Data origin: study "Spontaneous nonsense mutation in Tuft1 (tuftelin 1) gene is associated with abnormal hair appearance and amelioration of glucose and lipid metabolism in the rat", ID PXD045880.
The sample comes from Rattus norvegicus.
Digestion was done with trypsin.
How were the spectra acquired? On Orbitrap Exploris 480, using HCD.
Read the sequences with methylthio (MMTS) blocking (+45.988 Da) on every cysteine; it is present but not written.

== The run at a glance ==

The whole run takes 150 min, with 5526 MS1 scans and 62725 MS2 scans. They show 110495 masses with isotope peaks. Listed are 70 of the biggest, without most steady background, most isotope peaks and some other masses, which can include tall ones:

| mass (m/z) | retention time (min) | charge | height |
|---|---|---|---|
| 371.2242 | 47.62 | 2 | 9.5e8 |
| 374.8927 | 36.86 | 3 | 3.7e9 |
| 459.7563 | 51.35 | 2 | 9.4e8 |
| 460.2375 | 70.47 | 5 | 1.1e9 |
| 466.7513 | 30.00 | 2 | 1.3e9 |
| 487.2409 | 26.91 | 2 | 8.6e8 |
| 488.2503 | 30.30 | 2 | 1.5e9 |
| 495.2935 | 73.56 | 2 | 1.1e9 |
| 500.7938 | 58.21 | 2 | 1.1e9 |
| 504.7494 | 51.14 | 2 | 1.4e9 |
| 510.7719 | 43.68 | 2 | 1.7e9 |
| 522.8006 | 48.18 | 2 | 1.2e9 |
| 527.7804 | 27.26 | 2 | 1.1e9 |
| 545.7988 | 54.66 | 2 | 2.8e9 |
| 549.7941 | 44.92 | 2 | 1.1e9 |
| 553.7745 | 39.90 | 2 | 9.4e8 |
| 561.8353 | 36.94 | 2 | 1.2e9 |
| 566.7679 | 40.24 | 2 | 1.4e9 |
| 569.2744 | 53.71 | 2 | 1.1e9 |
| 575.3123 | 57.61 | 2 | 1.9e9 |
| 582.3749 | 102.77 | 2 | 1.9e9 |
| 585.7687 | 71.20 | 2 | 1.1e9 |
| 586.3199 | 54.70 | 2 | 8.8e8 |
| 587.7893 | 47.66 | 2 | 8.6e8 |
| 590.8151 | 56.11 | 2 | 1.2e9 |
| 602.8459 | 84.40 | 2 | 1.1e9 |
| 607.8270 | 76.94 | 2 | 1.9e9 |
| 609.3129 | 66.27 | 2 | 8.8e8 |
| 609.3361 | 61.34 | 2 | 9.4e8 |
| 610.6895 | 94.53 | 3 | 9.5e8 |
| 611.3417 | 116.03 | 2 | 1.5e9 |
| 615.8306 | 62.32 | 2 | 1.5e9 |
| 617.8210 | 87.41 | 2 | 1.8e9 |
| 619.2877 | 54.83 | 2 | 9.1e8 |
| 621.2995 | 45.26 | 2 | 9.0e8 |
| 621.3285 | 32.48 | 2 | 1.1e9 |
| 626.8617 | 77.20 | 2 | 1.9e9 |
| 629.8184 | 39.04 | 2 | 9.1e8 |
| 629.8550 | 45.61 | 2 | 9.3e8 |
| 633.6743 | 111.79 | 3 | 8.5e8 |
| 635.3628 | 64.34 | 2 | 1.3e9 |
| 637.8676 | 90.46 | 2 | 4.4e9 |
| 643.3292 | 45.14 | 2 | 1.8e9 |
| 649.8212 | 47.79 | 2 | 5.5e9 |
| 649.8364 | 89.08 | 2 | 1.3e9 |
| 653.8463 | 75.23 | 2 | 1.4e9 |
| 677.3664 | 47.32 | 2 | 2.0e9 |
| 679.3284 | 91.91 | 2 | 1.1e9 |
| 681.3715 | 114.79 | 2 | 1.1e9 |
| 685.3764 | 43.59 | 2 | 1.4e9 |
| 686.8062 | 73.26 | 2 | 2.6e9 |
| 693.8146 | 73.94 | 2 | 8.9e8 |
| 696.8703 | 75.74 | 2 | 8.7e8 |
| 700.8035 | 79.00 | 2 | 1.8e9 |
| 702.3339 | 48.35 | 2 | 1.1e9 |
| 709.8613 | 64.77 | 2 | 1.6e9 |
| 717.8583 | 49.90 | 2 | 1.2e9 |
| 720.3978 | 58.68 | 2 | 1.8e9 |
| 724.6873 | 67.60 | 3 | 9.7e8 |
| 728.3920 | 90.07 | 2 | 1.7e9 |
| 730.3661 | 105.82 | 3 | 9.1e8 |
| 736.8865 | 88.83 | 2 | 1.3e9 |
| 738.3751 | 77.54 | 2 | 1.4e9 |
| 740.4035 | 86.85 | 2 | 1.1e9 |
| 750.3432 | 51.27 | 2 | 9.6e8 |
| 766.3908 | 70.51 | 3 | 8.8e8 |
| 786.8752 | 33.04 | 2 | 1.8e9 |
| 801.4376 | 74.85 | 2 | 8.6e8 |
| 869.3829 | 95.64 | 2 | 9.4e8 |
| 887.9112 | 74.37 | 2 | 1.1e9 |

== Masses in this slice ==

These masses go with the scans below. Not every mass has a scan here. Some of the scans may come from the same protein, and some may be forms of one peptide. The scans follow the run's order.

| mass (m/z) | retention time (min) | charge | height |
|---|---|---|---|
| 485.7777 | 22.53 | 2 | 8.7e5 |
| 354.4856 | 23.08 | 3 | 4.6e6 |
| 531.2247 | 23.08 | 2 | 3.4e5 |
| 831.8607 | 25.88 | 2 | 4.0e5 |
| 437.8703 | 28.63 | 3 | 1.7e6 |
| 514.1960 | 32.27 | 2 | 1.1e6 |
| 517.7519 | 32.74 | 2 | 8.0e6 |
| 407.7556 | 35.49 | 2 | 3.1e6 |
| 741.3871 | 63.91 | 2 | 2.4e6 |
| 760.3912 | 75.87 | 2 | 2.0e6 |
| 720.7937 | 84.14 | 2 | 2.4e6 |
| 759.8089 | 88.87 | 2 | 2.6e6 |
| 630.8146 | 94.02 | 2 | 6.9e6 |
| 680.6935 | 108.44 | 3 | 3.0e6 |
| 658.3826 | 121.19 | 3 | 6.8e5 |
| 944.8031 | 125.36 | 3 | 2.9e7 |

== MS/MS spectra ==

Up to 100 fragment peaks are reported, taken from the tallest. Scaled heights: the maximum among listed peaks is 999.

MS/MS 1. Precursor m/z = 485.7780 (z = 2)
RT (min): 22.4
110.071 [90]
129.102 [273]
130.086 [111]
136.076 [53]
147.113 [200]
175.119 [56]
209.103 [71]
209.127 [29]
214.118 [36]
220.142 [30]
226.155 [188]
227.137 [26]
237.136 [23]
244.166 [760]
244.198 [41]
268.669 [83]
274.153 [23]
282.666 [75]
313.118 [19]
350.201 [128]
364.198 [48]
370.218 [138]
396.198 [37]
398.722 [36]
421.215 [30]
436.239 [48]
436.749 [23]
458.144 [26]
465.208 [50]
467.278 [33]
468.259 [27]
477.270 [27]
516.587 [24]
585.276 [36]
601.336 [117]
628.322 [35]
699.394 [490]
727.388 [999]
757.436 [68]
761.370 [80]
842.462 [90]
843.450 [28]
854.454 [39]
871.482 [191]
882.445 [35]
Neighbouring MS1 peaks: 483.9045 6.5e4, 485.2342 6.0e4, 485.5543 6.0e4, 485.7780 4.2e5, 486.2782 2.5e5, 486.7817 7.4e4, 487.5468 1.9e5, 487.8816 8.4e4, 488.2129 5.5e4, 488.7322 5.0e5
Interpreted peaks: 147.113 y1 +K | 244.166 y2 +P | 601.336 y5 +PPY | 757.436 y6 +R | 871.482 y7 +N | 436.239 y7(2+) | 214.118 b2 +VN | 370.218 b3 +R | 282.666 b5(2+) +PP | 727.388 b6 +Y | 364.198 b6(2+) | 129.102 y1-18 | 130.086 y1-17 | 226.155 y2-18 | 227.137 y2-17 | 854.454 y7-17 | 274.153 b5-17(2+) | 699.394 a6 | 136.076 Imm-Y
Proposed sequence: VNRPPYPK [99%]
Protein: Lymphocyte cytosolic protein 1 (Lcp1, A0A8I6G984)

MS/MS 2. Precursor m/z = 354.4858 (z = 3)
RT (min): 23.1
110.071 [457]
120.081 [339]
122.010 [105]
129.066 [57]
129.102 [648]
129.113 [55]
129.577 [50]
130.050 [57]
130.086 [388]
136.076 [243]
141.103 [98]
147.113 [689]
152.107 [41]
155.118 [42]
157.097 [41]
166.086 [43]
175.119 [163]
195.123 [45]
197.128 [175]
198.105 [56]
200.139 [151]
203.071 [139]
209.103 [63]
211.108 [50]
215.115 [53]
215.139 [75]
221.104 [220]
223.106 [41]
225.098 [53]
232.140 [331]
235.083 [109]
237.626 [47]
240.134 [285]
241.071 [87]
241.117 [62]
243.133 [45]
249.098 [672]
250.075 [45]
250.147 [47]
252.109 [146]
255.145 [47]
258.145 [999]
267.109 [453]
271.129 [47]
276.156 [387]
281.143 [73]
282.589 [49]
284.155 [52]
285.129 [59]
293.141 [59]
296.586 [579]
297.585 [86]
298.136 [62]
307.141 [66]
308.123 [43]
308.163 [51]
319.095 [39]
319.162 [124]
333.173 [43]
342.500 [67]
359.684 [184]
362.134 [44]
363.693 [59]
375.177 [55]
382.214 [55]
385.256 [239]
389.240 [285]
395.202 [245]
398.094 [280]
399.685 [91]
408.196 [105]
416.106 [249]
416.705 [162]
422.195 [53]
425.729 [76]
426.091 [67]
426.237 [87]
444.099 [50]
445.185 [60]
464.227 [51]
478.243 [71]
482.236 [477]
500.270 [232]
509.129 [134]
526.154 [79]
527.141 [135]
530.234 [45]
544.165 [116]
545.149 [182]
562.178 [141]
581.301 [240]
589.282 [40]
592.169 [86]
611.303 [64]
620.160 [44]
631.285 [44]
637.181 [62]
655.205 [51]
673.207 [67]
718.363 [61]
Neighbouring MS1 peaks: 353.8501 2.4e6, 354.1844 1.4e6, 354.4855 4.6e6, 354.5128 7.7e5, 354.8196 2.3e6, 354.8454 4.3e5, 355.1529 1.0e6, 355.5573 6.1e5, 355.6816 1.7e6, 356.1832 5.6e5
Interpreted peaks: 147.113 y1 +K | 276.156 y2 +E | 389.240 y3 +L | 195.123 y3(2+) | 267.109 b2 +EH | 416.106 b3 +C | 545.149 b4 +E | 673.207 b5 +Q | 129.102 y1-18 | 130.086 y1-17 | 258.145 y2-18 | 129.577 y2-18(2+) | 500.270 y4-17 | 250.147 y4-18(2+) | 249.098 b2-18 | 398.094 b3-18 | 527.141 b4-18 | 544.165 int HCEQ | 110.071 Imm-H
Proposed sequence: EHCEQLEK [99%]
Protein: Cytochrome b-c1 complex subunit 6, mitochondrial (Uqcrh, Q5M9I5)
Probably mixed in: NLNHVSYGR (3+, m/z 353.85): 175.119 y1 | 232.140 y2 | 395.202 y3 | 482.236 y4 | 581.301 y5 | 718.363 y6

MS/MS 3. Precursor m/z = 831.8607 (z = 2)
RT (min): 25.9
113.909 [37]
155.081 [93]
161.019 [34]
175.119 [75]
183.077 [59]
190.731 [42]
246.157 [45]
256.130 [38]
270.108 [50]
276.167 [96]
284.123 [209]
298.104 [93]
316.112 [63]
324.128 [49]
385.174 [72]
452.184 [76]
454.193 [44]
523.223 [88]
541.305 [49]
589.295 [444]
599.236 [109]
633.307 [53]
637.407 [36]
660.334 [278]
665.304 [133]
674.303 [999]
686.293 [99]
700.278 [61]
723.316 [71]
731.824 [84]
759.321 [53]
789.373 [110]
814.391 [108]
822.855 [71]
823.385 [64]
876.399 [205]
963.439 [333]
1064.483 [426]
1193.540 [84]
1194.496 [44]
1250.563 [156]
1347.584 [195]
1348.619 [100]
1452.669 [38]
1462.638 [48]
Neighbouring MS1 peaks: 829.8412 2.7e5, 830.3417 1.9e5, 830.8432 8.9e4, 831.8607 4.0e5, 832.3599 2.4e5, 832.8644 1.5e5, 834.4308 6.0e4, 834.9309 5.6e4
Interpreted peaks: 175.119 y1 +R | 276.167 y2 +T | 589.295 y5 +PSE | 660.334 y6 +A | 789.373 y7 +E | 876.399 y8 +S | 963.439 y9 +S | 1064.483 y10 +T | 1193.540 y11 +E | 1250.563 y12 +G | 1347.584 y13 +P | 674.303 y13(2+) | 1462.638 y14 +D | 731.824 y14(2+) | 316.112 b3 +EAD | 599.236 b6 +PGE | 700.278 b7 +T | 665.304 y13-18(2+) | 723.316 y14-17(2+) | 183.077 b2-18 | 298.104 b3-18 | 452.184 b5-18 | 822.855 prec-18(2+) | 155.081 int PG | 256.130 int APS | 270.108 int DPG | 284.123 int ADP | 385.174 int PGET
Proposed sequence: EADPGETSSEAPSETR [99%]
Protein: 1-phosphatidylinositol 4,5-bisphosphate phosphodiesterase beta-1 (Plcb1, P10687)

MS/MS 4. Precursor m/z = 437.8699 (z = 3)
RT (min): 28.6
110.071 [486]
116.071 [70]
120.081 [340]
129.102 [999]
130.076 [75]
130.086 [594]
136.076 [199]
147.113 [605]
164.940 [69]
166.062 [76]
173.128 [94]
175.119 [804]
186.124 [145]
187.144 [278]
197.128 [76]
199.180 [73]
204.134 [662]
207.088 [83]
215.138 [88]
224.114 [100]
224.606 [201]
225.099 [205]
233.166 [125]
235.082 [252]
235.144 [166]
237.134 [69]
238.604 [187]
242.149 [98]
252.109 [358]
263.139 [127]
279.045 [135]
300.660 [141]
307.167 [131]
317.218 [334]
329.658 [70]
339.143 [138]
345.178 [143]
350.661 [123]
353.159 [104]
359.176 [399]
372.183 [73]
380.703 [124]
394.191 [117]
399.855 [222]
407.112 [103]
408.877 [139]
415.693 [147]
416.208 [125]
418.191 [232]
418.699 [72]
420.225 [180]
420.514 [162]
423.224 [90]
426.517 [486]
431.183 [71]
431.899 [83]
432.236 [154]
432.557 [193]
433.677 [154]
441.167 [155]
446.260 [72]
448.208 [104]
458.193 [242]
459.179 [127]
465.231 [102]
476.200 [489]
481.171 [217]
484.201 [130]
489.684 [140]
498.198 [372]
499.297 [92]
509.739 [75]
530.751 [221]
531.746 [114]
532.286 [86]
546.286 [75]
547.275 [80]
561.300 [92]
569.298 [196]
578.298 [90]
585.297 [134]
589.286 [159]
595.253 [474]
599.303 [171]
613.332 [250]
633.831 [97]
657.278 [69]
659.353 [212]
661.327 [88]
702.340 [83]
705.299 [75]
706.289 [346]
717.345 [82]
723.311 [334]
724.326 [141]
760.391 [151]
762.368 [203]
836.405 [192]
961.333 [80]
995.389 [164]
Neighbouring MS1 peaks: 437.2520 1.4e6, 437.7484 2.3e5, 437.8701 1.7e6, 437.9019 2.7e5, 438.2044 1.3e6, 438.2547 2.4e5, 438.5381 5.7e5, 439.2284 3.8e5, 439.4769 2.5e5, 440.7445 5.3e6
Interpreted peaks: 147.113 y1 +K | 204.134 y2 +G | 317.218 y3 +I | 446.260 y4 +E | 595.253 y5 +C | 723.311 y6 +Q | 836.405 y7 +L | 418.699 y7(2+) | 530.751 y9(2+) +SH | 399.855 y10(3+) +H | 252.109 b2 +NH | 339.143 b3 +S | 476.200 b4 +H | 238.604 b4(2+) | 589.286 b5 +L | 717.345 b6 +Q | 359.176 b6(2+) | 433.677 b7(2+) +C | 995.389 b8 +E | 498.198 b8(2+) | 129.102 y1-18 | 130.086 y1-17 | 186.124 y2-18 | 705.299 y6-18 | 706.289 y6-17 | 353.159 y6-18(2+) | 235.082 b2-17 | 458.193 b4-18 | 459.179 b4-17 | 350.661 b6-17(2+) | 489.684 b8-17(2+) | 224.114 a2 | 448.208 a4 | 207.088 int HS-18 | 225.099 int HS | 242.149 int LQ | 279.045 int CE | 110.071 Imm-H
Proposed sequence: NHSHLQCEIGK [99%]
Protein: PML nuclear body scaffold (Pml, F1M589)

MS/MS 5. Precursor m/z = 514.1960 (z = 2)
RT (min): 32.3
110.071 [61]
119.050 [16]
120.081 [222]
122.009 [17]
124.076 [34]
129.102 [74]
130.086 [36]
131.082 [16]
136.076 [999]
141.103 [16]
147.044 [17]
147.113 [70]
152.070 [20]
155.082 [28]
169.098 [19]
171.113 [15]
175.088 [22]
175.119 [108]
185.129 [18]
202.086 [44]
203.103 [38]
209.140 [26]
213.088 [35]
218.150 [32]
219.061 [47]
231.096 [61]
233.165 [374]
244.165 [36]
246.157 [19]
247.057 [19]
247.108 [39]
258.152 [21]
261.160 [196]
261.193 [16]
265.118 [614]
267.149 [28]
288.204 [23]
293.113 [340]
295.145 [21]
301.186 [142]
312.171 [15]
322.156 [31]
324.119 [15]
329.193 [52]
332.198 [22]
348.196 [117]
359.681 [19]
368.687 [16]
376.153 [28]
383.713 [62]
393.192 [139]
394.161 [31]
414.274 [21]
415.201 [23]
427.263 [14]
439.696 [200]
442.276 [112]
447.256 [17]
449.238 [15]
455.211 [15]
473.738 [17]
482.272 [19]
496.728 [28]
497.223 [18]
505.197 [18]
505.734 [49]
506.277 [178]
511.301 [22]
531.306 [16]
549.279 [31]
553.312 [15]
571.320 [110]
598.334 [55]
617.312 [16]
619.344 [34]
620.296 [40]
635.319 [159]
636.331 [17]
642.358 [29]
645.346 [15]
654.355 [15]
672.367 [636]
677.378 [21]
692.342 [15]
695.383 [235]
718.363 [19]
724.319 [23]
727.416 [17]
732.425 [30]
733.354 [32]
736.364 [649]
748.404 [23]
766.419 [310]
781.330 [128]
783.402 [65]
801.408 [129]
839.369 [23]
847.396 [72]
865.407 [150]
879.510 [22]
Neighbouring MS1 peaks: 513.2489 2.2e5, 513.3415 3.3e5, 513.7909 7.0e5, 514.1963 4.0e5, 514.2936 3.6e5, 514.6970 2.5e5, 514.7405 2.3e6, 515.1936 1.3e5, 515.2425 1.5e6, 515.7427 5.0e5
Interpreted peaks: 147.113 y1 +K | 218.150 y2 +A | 447.256 y4 +TQ | 781.330 y7 +GCQ | 439.696 y8(2+) +P | 247.057 b2 +CP | 129.102 y1-18 | 130.086 y1-17 | 122.009 a1 | 219.061 a2
Proposed sequence: CPGCQTQAK [90%]
Protein: PML nuclear body scaffold (Pml, F1M589)

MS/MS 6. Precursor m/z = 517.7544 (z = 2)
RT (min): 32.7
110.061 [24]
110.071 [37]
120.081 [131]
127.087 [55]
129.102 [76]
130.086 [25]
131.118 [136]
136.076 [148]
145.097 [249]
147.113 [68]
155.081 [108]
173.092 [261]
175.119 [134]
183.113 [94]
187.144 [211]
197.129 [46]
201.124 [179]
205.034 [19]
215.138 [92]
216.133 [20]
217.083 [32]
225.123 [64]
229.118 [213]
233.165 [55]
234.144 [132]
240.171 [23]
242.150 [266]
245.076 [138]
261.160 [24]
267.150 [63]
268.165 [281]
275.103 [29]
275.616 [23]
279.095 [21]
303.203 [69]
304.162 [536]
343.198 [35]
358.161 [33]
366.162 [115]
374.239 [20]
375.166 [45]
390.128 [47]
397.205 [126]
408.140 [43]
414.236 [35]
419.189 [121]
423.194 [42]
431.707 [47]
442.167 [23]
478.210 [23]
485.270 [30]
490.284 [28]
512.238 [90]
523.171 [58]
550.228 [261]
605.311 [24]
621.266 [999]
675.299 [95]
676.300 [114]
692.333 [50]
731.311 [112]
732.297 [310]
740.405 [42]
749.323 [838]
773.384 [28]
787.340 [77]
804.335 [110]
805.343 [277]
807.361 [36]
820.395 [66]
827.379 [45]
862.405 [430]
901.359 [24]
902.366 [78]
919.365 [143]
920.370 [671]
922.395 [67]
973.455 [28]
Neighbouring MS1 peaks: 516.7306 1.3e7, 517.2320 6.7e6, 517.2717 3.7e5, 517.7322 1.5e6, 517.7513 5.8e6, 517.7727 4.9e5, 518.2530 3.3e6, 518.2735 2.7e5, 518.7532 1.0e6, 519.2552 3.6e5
Interpreted peaks: 175.119 y1 +R | 304.162 y2 +E | 419.189 y3 +D | 550.228 y4 +M | 275.616 y4(2+) | 621.266 y5 +A | 749.323 y6 +Q | 375.166 y6(2+) | 862.405 y7 +L | 431.707 y7(2+) | 173.092 b2 +AT | 414.236 b4 +LQ | 485.270 b5 +A | 731.311 y6-18 | 732.297 y6-17 | 366.162 y6-18(2+) | 423.194 y7-17(2+) | 155.081 b2-18 | 268.165 b3-18 | 397.205 b4-17 | 145.097 a2 | 187.144 int TL-28 | 197.129 int TL-18 | 215.138 int TL | 217.083 int DE-28 | 242.150 int LQ | 245.076 int DE | 343.198 int TLQ
Proposed sequence: ATLQAMDER [99%]
Protein: Kynurenine--oxoglutarate transaminase 1 (Kyat1, Q08415)

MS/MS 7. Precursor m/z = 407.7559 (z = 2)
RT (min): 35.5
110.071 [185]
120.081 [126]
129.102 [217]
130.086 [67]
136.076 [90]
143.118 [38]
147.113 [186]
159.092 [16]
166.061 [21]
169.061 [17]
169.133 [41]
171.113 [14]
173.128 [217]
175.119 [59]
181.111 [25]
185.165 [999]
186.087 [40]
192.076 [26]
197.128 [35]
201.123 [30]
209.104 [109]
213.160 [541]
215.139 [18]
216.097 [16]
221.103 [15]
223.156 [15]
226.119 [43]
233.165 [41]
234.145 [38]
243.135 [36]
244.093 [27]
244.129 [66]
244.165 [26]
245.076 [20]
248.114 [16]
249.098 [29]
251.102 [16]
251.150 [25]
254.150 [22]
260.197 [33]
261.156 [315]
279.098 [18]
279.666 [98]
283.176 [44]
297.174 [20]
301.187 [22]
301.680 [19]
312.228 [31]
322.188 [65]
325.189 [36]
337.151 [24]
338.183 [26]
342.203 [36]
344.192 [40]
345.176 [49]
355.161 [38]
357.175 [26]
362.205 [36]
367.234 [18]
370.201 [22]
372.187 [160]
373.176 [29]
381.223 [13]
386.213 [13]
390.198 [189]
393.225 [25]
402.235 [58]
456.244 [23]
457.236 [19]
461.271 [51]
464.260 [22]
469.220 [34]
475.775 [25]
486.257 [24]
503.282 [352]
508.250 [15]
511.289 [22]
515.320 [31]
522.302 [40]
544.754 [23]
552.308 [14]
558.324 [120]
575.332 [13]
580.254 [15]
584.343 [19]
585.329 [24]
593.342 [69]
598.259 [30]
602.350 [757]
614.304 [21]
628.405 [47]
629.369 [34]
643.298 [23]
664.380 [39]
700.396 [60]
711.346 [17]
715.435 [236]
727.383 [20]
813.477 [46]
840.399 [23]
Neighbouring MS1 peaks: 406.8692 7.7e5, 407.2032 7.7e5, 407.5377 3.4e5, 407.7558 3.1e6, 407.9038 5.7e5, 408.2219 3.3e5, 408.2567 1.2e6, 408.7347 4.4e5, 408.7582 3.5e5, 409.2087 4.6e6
Interpreted peaks: 147.113 y1 +K | 261.156 y2 +N | 390.198 y3 +E | 503.282 y4 +I | 602.350 y5 +V | 301.680 y5(2+) | 715.435 y6 +L | 213.160 b2 +VL | 312.228 b3 +V | 129.102 y1-18 | 130.086 y1-17 | 244.129 y2-17 | 372.187 y3-18 | 373.176 y3-17 | 486.257 y4-17 | 584.343 y5-18 | 585.329 y5-17 | 185.165 a2 | 215.139 int IE-28 | 216.097 int EN-28 | 243.135 int IE | 244.093 int EN | 342.203 int VIE | 357.175 int IEN | 456.244 int VIEN
Proposed sequence: VLVIENK [99%]
Protein: Alpha-mannosidase (Man2b1, F7FG85)
Probably mixed in: SLAHLAAPVQSK (3+, m/z 407.90): 201.123 b2 | 234.145 y2 | 362.205 y3 | 461.271 y4 | 522.302 b5 | 558.324 y5 | 593.342 b6 | 664.380 b7 | 700.396 y7

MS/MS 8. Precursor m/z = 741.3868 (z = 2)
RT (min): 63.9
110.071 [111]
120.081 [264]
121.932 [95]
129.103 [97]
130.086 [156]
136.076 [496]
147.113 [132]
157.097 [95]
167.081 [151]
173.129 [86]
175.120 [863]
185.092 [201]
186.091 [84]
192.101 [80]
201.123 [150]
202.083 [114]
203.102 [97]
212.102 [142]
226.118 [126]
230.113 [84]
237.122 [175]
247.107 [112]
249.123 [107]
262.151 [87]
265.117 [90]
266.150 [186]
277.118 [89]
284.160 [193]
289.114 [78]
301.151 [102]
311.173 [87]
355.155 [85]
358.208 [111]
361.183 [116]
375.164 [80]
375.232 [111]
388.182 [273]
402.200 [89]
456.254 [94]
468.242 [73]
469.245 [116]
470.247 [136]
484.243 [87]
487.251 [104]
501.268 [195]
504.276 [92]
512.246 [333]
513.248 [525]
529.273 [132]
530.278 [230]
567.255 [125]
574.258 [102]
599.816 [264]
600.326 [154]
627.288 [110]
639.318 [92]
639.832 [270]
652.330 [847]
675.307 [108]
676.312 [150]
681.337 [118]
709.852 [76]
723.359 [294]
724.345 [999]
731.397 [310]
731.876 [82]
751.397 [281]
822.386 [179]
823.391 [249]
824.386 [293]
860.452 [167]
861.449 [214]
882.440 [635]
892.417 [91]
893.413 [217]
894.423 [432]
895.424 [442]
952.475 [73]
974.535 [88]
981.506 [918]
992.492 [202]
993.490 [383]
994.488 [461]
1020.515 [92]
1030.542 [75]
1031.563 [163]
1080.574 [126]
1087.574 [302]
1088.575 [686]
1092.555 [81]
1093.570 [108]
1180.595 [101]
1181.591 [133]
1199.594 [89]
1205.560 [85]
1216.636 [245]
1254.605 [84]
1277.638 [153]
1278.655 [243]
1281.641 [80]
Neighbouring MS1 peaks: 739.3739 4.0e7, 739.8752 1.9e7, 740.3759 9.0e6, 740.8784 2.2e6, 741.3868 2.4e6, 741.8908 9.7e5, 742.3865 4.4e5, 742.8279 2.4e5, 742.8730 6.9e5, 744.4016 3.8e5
Interpreted peaks: 147.113 y1 +K | 468.242 y4 +AYS | 652.330 y6 +PS | 751.397 y7 +V | 882.440 y8 +M | 981.506 y9 +V | 1080.574 y10 +V | 1281.641 y12 +SN | 201.123 b2 +IS | 402.200 b4 +SN | 501.268 b5 +V | 129.103 y1-18 | 130.086 y1-17 | 484.243 b5-17 | 173.129 a2 | 266.150 int VPS-18 | 284.160 int VPS | 289.114 int SSN | 301.151 int SNV | 388.182 int SSNV | 136.076 Imm-Y
Proposed sequence: ISSNVVMVPSAYSK [99%]
Protein: Alpha-mannosidase (Man2b1, F7FG85)

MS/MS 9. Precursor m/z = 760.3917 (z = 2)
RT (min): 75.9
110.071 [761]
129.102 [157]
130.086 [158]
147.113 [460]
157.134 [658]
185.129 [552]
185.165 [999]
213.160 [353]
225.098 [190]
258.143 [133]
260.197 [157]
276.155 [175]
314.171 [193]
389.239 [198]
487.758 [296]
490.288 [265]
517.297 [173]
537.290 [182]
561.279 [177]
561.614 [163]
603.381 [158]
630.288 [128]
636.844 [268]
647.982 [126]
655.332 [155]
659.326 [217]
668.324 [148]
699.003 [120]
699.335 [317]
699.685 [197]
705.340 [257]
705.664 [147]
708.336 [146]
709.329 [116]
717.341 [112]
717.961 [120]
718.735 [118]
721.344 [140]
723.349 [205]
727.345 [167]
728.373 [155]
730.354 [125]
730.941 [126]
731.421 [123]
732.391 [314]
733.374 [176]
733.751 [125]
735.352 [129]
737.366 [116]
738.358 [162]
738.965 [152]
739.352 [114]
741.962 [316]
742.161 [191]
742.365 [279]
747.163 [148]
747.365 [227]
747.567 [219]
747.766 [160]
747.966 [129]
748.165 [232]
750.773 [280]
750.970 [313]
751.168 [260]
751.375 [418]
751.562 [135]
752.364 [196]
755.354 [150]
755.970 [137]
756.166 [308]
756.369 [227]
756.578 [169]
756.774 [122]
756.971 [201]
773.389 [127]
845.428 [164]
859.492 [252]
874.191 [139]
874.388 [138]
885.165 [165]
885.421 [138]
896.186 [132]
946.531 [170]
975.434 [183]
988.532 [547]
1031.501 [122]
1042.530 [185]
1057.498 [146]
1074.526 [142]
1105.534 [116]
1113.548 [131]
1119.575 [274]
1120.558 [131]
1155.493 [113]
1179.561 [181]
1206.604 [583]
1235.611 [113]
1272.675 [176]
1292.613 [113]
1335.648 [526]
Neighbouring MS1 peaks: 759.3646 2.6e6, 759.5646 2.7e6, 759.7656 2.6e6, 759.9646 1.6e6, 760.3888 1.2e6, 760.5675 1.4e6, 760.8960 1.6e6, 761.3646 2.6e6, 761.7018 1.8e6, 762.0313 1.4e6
Interpreted peaks: 147.113 y1 +K | 260.197 y2 +L | 389.239 y3 +E | 490.288 y4 +T | 731.421 y6 +QL | 859.492 y7 +Q | 988.532 y8 +E | 1119.575 y9 +M | 1206.604 y10 +S | 1335.648 y11 +E | 668.324 y11(2+) | 185.129 b2 +AI | 314.171 b3 +E | 129.102 y1-18 | 130.086 y1-17 | 659.326 y11-18(2+) | 157.134 a2 | 751.375 prec-18(2+)
Proposed sequence: AIESMEQQLTELK [99%]
Protein: Nucleoprotein TPR (Tpr, F1MA98)

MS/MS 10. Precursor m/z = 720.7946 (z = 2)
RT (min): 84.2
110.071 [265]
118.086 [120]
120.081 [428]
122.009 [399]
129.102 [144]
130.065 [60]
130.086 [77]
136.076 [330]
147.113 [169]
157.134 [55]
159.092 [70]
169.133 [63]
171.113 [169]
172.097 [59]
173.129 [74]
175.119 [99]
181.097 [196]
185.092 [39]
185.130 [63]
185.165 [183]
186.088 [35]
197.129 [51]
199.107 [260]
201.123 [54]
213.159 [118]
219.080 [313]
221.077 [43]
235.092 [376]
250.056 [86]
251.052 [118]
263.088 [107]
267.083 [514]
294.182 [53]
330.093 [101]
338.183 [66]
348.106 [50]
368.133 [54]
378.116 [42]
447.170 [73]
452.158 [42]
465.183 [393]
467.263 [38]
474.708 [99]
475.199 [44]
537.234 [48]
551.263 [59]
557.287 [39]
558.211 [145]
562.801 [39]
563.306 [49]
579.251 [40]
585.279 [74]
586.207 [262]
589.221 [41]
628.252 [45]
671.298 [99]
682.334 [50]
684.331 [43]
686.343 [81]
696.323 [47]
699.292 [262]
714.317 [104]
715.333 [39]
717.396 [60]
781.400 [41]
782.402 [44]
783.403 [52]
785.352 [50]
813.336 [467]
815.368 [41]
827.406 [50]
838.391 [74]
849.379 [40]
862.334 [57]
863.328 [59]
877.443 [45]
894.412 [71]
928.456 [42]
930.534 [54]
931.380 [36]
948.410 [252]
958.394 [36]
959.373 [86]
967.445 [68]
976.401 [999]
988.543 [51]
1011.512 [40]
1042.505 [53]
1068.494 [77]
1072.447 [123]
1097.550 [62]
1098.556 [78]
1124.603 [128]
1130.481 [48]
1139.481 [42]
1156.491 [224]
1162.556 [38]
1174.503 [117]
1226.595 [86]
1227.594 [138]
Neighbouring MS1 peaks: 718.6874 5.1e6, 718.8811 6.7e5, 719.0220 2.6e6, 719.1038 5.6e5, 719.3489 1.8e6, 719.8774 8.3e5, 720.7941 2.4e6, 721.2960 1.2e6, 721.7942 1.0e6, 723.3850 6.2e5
Interpreted peaks: 118.086 y1 +V | 267.083 y2 +C | 368.133 y3 +T | 465.183 y4 +P | 628.252 y5 +Y | 263.088 b2 +CI | 586.207 b5 +EGH | 699.292 b6 +I | 813.336 b7 +N | 976.401 b8 +Y | 537.234 b9(2+) +P | 1174.503 b10 +T | 447.170 y4-18 | 958.394 b8-18 | 959.373 b8-17 | 1156.491 b10-18 | 122.009 a1 | 235.092 a2 | 671.298 a6 | 948.410 a8 | 171.113 int PT-28 | 181.097 int PT-18 | 199.107 int PT | 251.052 int TC | 330.093 int PTC-18 | 348.106 int PTC | 110.071 Imm-H | 136.076 Imm-Y
Proposed sequence: CIEGHINYPTCV [99%]
Protein: Complement factor H (Cfh, Q91YB6)

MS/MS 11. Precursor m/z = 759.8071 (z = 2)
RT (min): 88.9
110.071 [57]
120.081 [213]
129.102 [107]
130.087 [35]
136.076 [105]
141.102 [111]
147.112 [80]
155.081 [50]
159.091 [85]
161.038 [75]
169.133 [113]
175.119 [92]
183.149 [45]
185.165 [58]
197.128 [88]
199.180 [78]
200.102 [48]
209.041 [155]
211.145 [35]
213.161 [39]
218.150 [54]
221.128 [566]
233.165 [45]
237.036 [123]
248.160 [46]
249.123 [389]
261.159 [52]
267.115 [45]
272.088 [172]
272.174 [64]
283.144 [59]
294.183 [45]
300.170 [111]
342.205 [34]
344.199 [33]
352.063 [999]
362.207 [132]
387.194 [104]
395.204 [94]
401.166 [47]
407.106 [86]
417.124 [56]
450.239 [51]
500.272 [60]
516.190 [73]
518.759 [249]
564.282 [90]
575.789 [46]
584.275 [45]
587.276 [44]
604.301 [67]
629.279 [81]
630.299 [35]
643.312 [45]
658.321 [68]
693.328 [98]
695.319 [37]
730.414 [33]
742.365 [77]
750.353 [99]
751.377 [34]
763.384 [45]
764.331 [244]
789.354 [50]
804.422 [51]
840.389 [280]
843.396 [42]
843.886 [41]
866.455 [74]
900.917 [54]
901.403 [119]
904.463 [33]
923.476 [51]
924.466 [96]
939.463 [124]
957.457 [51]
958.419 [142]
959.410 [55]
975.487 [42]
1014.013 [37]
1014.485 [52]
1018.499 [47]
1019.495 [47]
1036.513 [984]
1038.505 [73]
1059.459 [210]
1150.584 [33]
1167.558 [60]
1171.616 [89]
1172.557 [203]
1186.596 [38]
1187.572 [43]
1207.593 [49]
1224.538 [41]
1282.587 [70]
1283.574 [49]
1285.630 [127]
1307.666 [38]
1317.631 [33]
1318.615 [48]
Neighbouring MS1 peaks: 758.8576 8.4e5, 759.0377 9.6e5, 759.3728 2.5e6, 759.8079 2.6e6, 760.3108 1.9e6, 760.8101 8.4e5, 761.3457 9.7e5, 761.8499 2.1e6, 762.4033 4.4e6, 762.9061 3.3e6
Interpreted peaks: 147.112 y1 +K | 248.160 y2 +T | 450.239 y4 +AM | 564.282 y5 +N | 693.328 y6 +E | 840.389 y7 +F | 939.463 y8 +V | 1036.513 y9 +P | 518.759 y9(2+) | 1167.558 y10 +M | 584.275 y10(2+) | 1282.587 y11 +D | 237.036 b2 +SC | 352.063 b3 +D | 129.102 y1-18 | 130.087 y1-17 | 1018.499 y9-18 | 1019.495 y9-17 | 209.041 a2 | 344.199 int PVF | 658.321 int PVFENA | 120.081 Imm-F
Proposed sequence: SCDMPVFENAMTK [99%]
Protein: Complement factor H (Cfh, Q91YB6)

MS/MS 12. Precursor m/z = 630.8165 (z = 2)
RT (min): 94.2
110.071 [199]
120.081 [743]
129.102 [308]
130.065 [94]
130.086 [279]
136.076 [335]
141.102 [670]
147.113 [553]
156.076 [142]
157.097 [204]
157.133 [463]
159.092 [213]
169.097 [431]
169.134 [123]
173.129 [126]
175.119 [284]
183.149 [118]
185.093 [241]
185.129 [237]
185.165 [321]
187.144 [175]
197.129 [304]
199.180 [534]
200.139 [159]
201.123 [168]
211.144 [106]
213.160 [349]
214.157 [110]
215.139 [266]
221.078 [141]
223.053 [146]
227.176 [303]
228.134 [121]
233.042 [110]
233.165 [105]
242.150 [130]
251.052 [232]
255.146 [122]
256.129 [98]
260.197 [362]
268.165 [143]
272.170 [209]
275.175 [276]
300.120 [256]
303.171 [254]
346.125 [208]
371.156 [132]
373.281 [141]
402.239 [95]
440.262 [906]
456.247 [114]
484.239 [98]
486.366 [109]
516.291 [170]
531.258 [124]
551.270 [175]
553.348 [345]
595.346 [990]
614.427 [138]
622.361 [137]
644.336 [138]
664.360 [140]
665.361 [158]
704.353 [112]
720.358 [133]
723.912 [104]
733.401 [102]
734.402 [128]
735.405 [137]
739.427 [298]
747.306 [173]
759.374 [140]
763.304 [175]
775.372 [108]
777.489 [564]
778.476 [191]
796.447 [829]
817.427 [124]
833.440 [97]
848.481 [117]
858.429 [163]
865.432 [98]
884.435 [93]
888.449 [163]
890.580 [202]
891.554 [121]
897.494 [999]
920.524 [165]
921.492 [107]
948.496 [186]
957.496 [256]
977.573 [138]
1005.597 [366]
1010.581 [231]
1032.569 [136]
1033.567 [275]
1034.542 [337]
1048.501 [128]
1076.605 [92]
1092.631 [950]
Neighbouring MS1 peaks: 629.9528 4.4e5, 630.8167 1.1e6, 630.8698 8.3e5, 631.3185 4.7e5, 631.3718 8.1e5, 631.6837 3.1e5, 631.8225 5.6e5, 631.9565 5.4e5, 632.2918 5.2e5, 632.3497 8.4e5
Interpreted peaks: 175.119 y1 +R | 272.170 y2 +P | 440.262 y4 +PA | 553.348 y5 +I | 739.427 y6 +W | 796.447 y7 +G | 897.494 y8 +T | 1010.581 y9 +I | 251.052 b2 +CT | 255.146 y2-17 | 233.042 b2-18 | 346.125 b3-18 | 159.092 Imm-W
Proposed sequence: CTITGWIPAPR [99%]
Protein: Complement factor H (Cfh, Q91YB6)

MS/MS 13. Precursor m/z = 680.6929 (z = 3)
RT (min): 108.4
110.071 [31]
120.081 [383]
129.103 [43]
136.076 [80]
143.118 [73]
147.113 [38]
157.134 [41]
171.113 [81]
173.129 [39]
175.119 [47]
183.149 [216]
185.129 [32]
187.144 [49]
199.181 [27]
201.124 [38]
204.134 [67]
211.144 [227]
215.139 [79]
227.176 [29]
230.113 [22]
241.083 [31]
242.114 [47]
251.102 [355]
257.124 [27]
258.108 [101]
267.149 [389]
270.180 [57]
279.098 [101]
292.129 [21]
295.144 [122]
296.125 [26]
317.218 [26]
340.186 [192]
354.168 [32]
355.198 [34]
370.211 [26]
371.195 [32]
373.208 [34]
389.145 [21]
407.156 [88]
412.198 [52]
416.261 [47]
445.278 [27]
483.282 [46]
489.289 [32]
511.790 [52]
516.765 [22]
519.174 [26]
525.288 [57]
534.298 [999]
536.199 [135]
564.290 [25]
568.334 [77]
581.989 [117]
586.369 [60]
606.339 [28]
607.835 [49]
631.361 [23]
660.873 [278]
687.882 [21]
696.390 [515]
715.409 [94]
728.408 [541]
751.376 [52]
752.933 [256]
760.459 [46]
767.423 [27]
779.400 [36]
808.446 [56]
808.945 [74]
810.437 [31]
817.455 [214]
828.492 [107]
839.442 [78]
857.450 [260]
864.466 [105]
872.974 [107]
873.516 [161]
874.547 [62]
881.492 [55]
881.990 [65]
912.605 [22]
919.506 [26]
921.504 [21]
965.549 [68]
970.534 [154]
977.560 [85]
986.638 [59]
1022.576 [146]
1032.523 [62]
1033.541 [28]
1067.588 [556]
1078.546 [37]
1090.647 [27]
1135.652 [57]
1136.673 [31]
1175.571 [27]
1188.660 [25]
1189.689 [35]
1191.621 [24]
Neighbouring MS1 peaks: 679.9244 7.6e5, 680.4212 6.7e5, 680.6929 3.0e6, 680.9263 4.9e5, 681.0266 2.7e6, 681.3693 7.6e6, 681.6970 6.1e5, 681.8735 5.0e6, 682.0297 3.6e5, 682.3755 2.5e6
Interpreted peaks: 175.119 y1 +R | 416.261 y3 +LQ | 586.369 y5 +AV | 715.409 y6 +E | 828.492 y7 +L | 965.549 y8 +H | 483.282 y8(2+) | 1022.576 y9 +G | 511.790 y9(2+) | 1135.652 y10 +L | 568.334 y10(2+) | 660.873 y12(2+) +GQ | 696.390 y13(2+) +A | 752.933 y14(2+) +I | 817.455 y15(2+) +E | 881.492 y16(2+) +Q | 279.098 b2 +DY | 407.156 b3 +Q | 536.199 b4 +E | 687.882 y13-17(2+) | 808.446 y15-18(2+) | 808.945 y15-17(2+) | 872.974 y16-17(2+) | 389.145 b3-18 | 519.174 b4-17 | 251.102 a2 | 257.124 int AGQ | 370.211 int IAGQ | 371.195 int QEI | 110.071 Imm-H | 136.076 Imm-Y | 881.990 y16(2+)+i
Proposed sequence: DYQEIAGQLGHLEAVLQR [99%]
Protein: PML nuclear body scaffold (Pml, F1M589)

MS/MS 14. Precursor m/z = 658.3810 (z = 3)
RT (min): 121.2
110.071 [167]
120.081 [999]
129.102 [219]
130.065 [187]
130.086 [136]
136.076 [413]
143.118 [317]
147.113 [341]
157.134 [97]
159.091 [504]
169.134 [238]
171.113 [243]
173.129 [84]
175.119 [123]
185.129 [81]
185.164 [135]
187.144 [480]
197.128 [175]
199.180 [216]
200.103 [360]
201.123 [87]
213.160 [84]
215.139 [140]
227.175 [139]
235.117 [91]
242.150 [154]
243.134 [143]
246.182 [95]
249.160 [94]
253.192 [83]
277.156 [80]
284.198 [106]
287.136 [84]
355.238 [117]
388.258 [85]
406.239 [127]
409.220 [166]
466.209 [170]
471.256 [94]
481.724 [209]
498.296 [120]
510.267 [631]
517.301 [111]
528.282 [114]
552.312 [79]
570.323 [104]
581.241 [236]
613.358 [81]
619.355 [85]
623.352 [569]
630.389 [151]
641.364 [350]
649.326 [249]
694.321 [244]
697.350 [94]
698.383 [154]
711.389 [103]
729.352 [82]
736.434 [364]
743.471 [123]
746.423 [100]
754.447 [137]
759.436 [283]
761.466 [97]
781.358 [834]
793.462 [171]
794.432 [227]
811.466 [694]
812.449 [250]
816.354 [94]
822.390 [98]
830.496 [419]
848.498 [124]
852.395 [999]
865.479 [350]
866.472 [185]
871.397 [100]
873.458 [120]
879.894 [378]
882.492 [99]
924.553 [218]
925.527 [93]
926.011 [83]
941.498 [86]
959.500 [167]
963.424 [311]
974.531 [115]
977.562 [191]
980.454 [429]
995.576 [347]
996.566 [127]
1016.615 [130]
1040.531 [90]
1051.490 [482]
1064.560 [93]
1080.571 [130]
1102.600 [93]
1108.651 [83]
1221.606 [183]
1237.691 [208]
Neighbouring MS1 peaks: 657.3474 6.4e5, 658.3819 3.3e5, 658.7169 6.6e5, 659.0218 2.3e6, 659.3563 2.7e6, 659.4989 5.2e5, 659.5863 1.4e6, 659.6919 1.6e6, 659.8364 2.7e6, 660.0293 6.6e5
Interpreted peaks: 175.119 y1 +R | 409.220 y3 +AY | 510.267 y4 +T | 623.352 y5 +L | 736.434 y6 +L | 865.479 y7 +E | 227.175 b2 +LL | 761.466 b7 | 848.498 b8 +S | 995.576 b9 +F | 1108.651 b10 +L | 1237.691 b11 +E | 619.355 b11(2+) | 830.496 b8-18 | 977.562 b9-18 | 199.180 a2 | 110.071 Imm-H | 120.081 Imm-F | 136.076 Imm-Y
Proposed sequence: LLALHNVSFLELLTAYR [99%]
Protein: PML nuclear body scaffold (Pml, F1M589)

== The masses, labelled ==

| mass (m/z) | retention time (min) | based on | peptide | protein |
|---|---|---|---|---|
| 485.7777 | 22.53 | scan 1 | VNRPPYPK | Lcp1 |
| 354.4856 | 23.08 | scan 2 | EHCEQLEK | Uqcrh |
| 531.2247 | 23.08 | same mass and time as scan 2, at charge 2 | EHCEQLEK | Uqcrh |
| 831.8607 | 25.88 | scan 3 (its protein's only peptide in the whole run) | EADPGETSSEAPSETR | Plcb1 (rests on one peptide) |
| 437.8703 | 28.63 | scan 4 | NHSHLQCEIGK | Pml |
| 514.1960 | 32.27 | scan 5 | CPGCQTQAK | Pml |
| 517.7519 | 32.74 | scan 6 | ATLQAMDER | Kyat1 |
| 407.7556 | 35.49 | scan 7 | VLVIENK | Man2b1 |
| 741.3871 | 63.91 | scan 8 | ISSNVVMVPSAYSK | Man2b1 |
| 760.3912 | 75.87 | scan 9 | AIESMEQQLTELK | Tpr |
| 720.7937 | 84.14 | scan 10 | CIEGHINYPTCV | Cfh |
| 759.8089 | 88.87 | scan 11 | SCDMPVFENAMTK | Cfh |
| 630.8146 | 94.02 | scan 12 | CTITGWIPAPR | Cfh |
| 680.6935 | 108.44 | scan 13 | DYQEIAGQLGHLEAVLQR | Pml |
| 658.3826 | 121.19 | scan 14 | LLALHNVSFLELLTAYR | Pml |
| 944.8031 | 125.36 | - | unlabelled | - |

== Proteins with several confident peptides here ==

- Scans 4, 5, 13 and 14: 4 peptides of PML nuclear body scaffold (Pml, F1M589). These scans cover residues 79-87, 242-252, 329-346 and 850-866 of its 934 residues.
- Scans 7 and 8: 2 peptides of Alpha-mannosidase (Man2b1, F7FG85). These scans cover residues 556-569 and 615-621 of its 1020 residues.
- Scans 10, 11 and 12: 3 peptides of Complement factor H (Cfh, Q91YB6). These scans cover residues 309-319, 508-520 and 1225-1236 of its 1236 residues.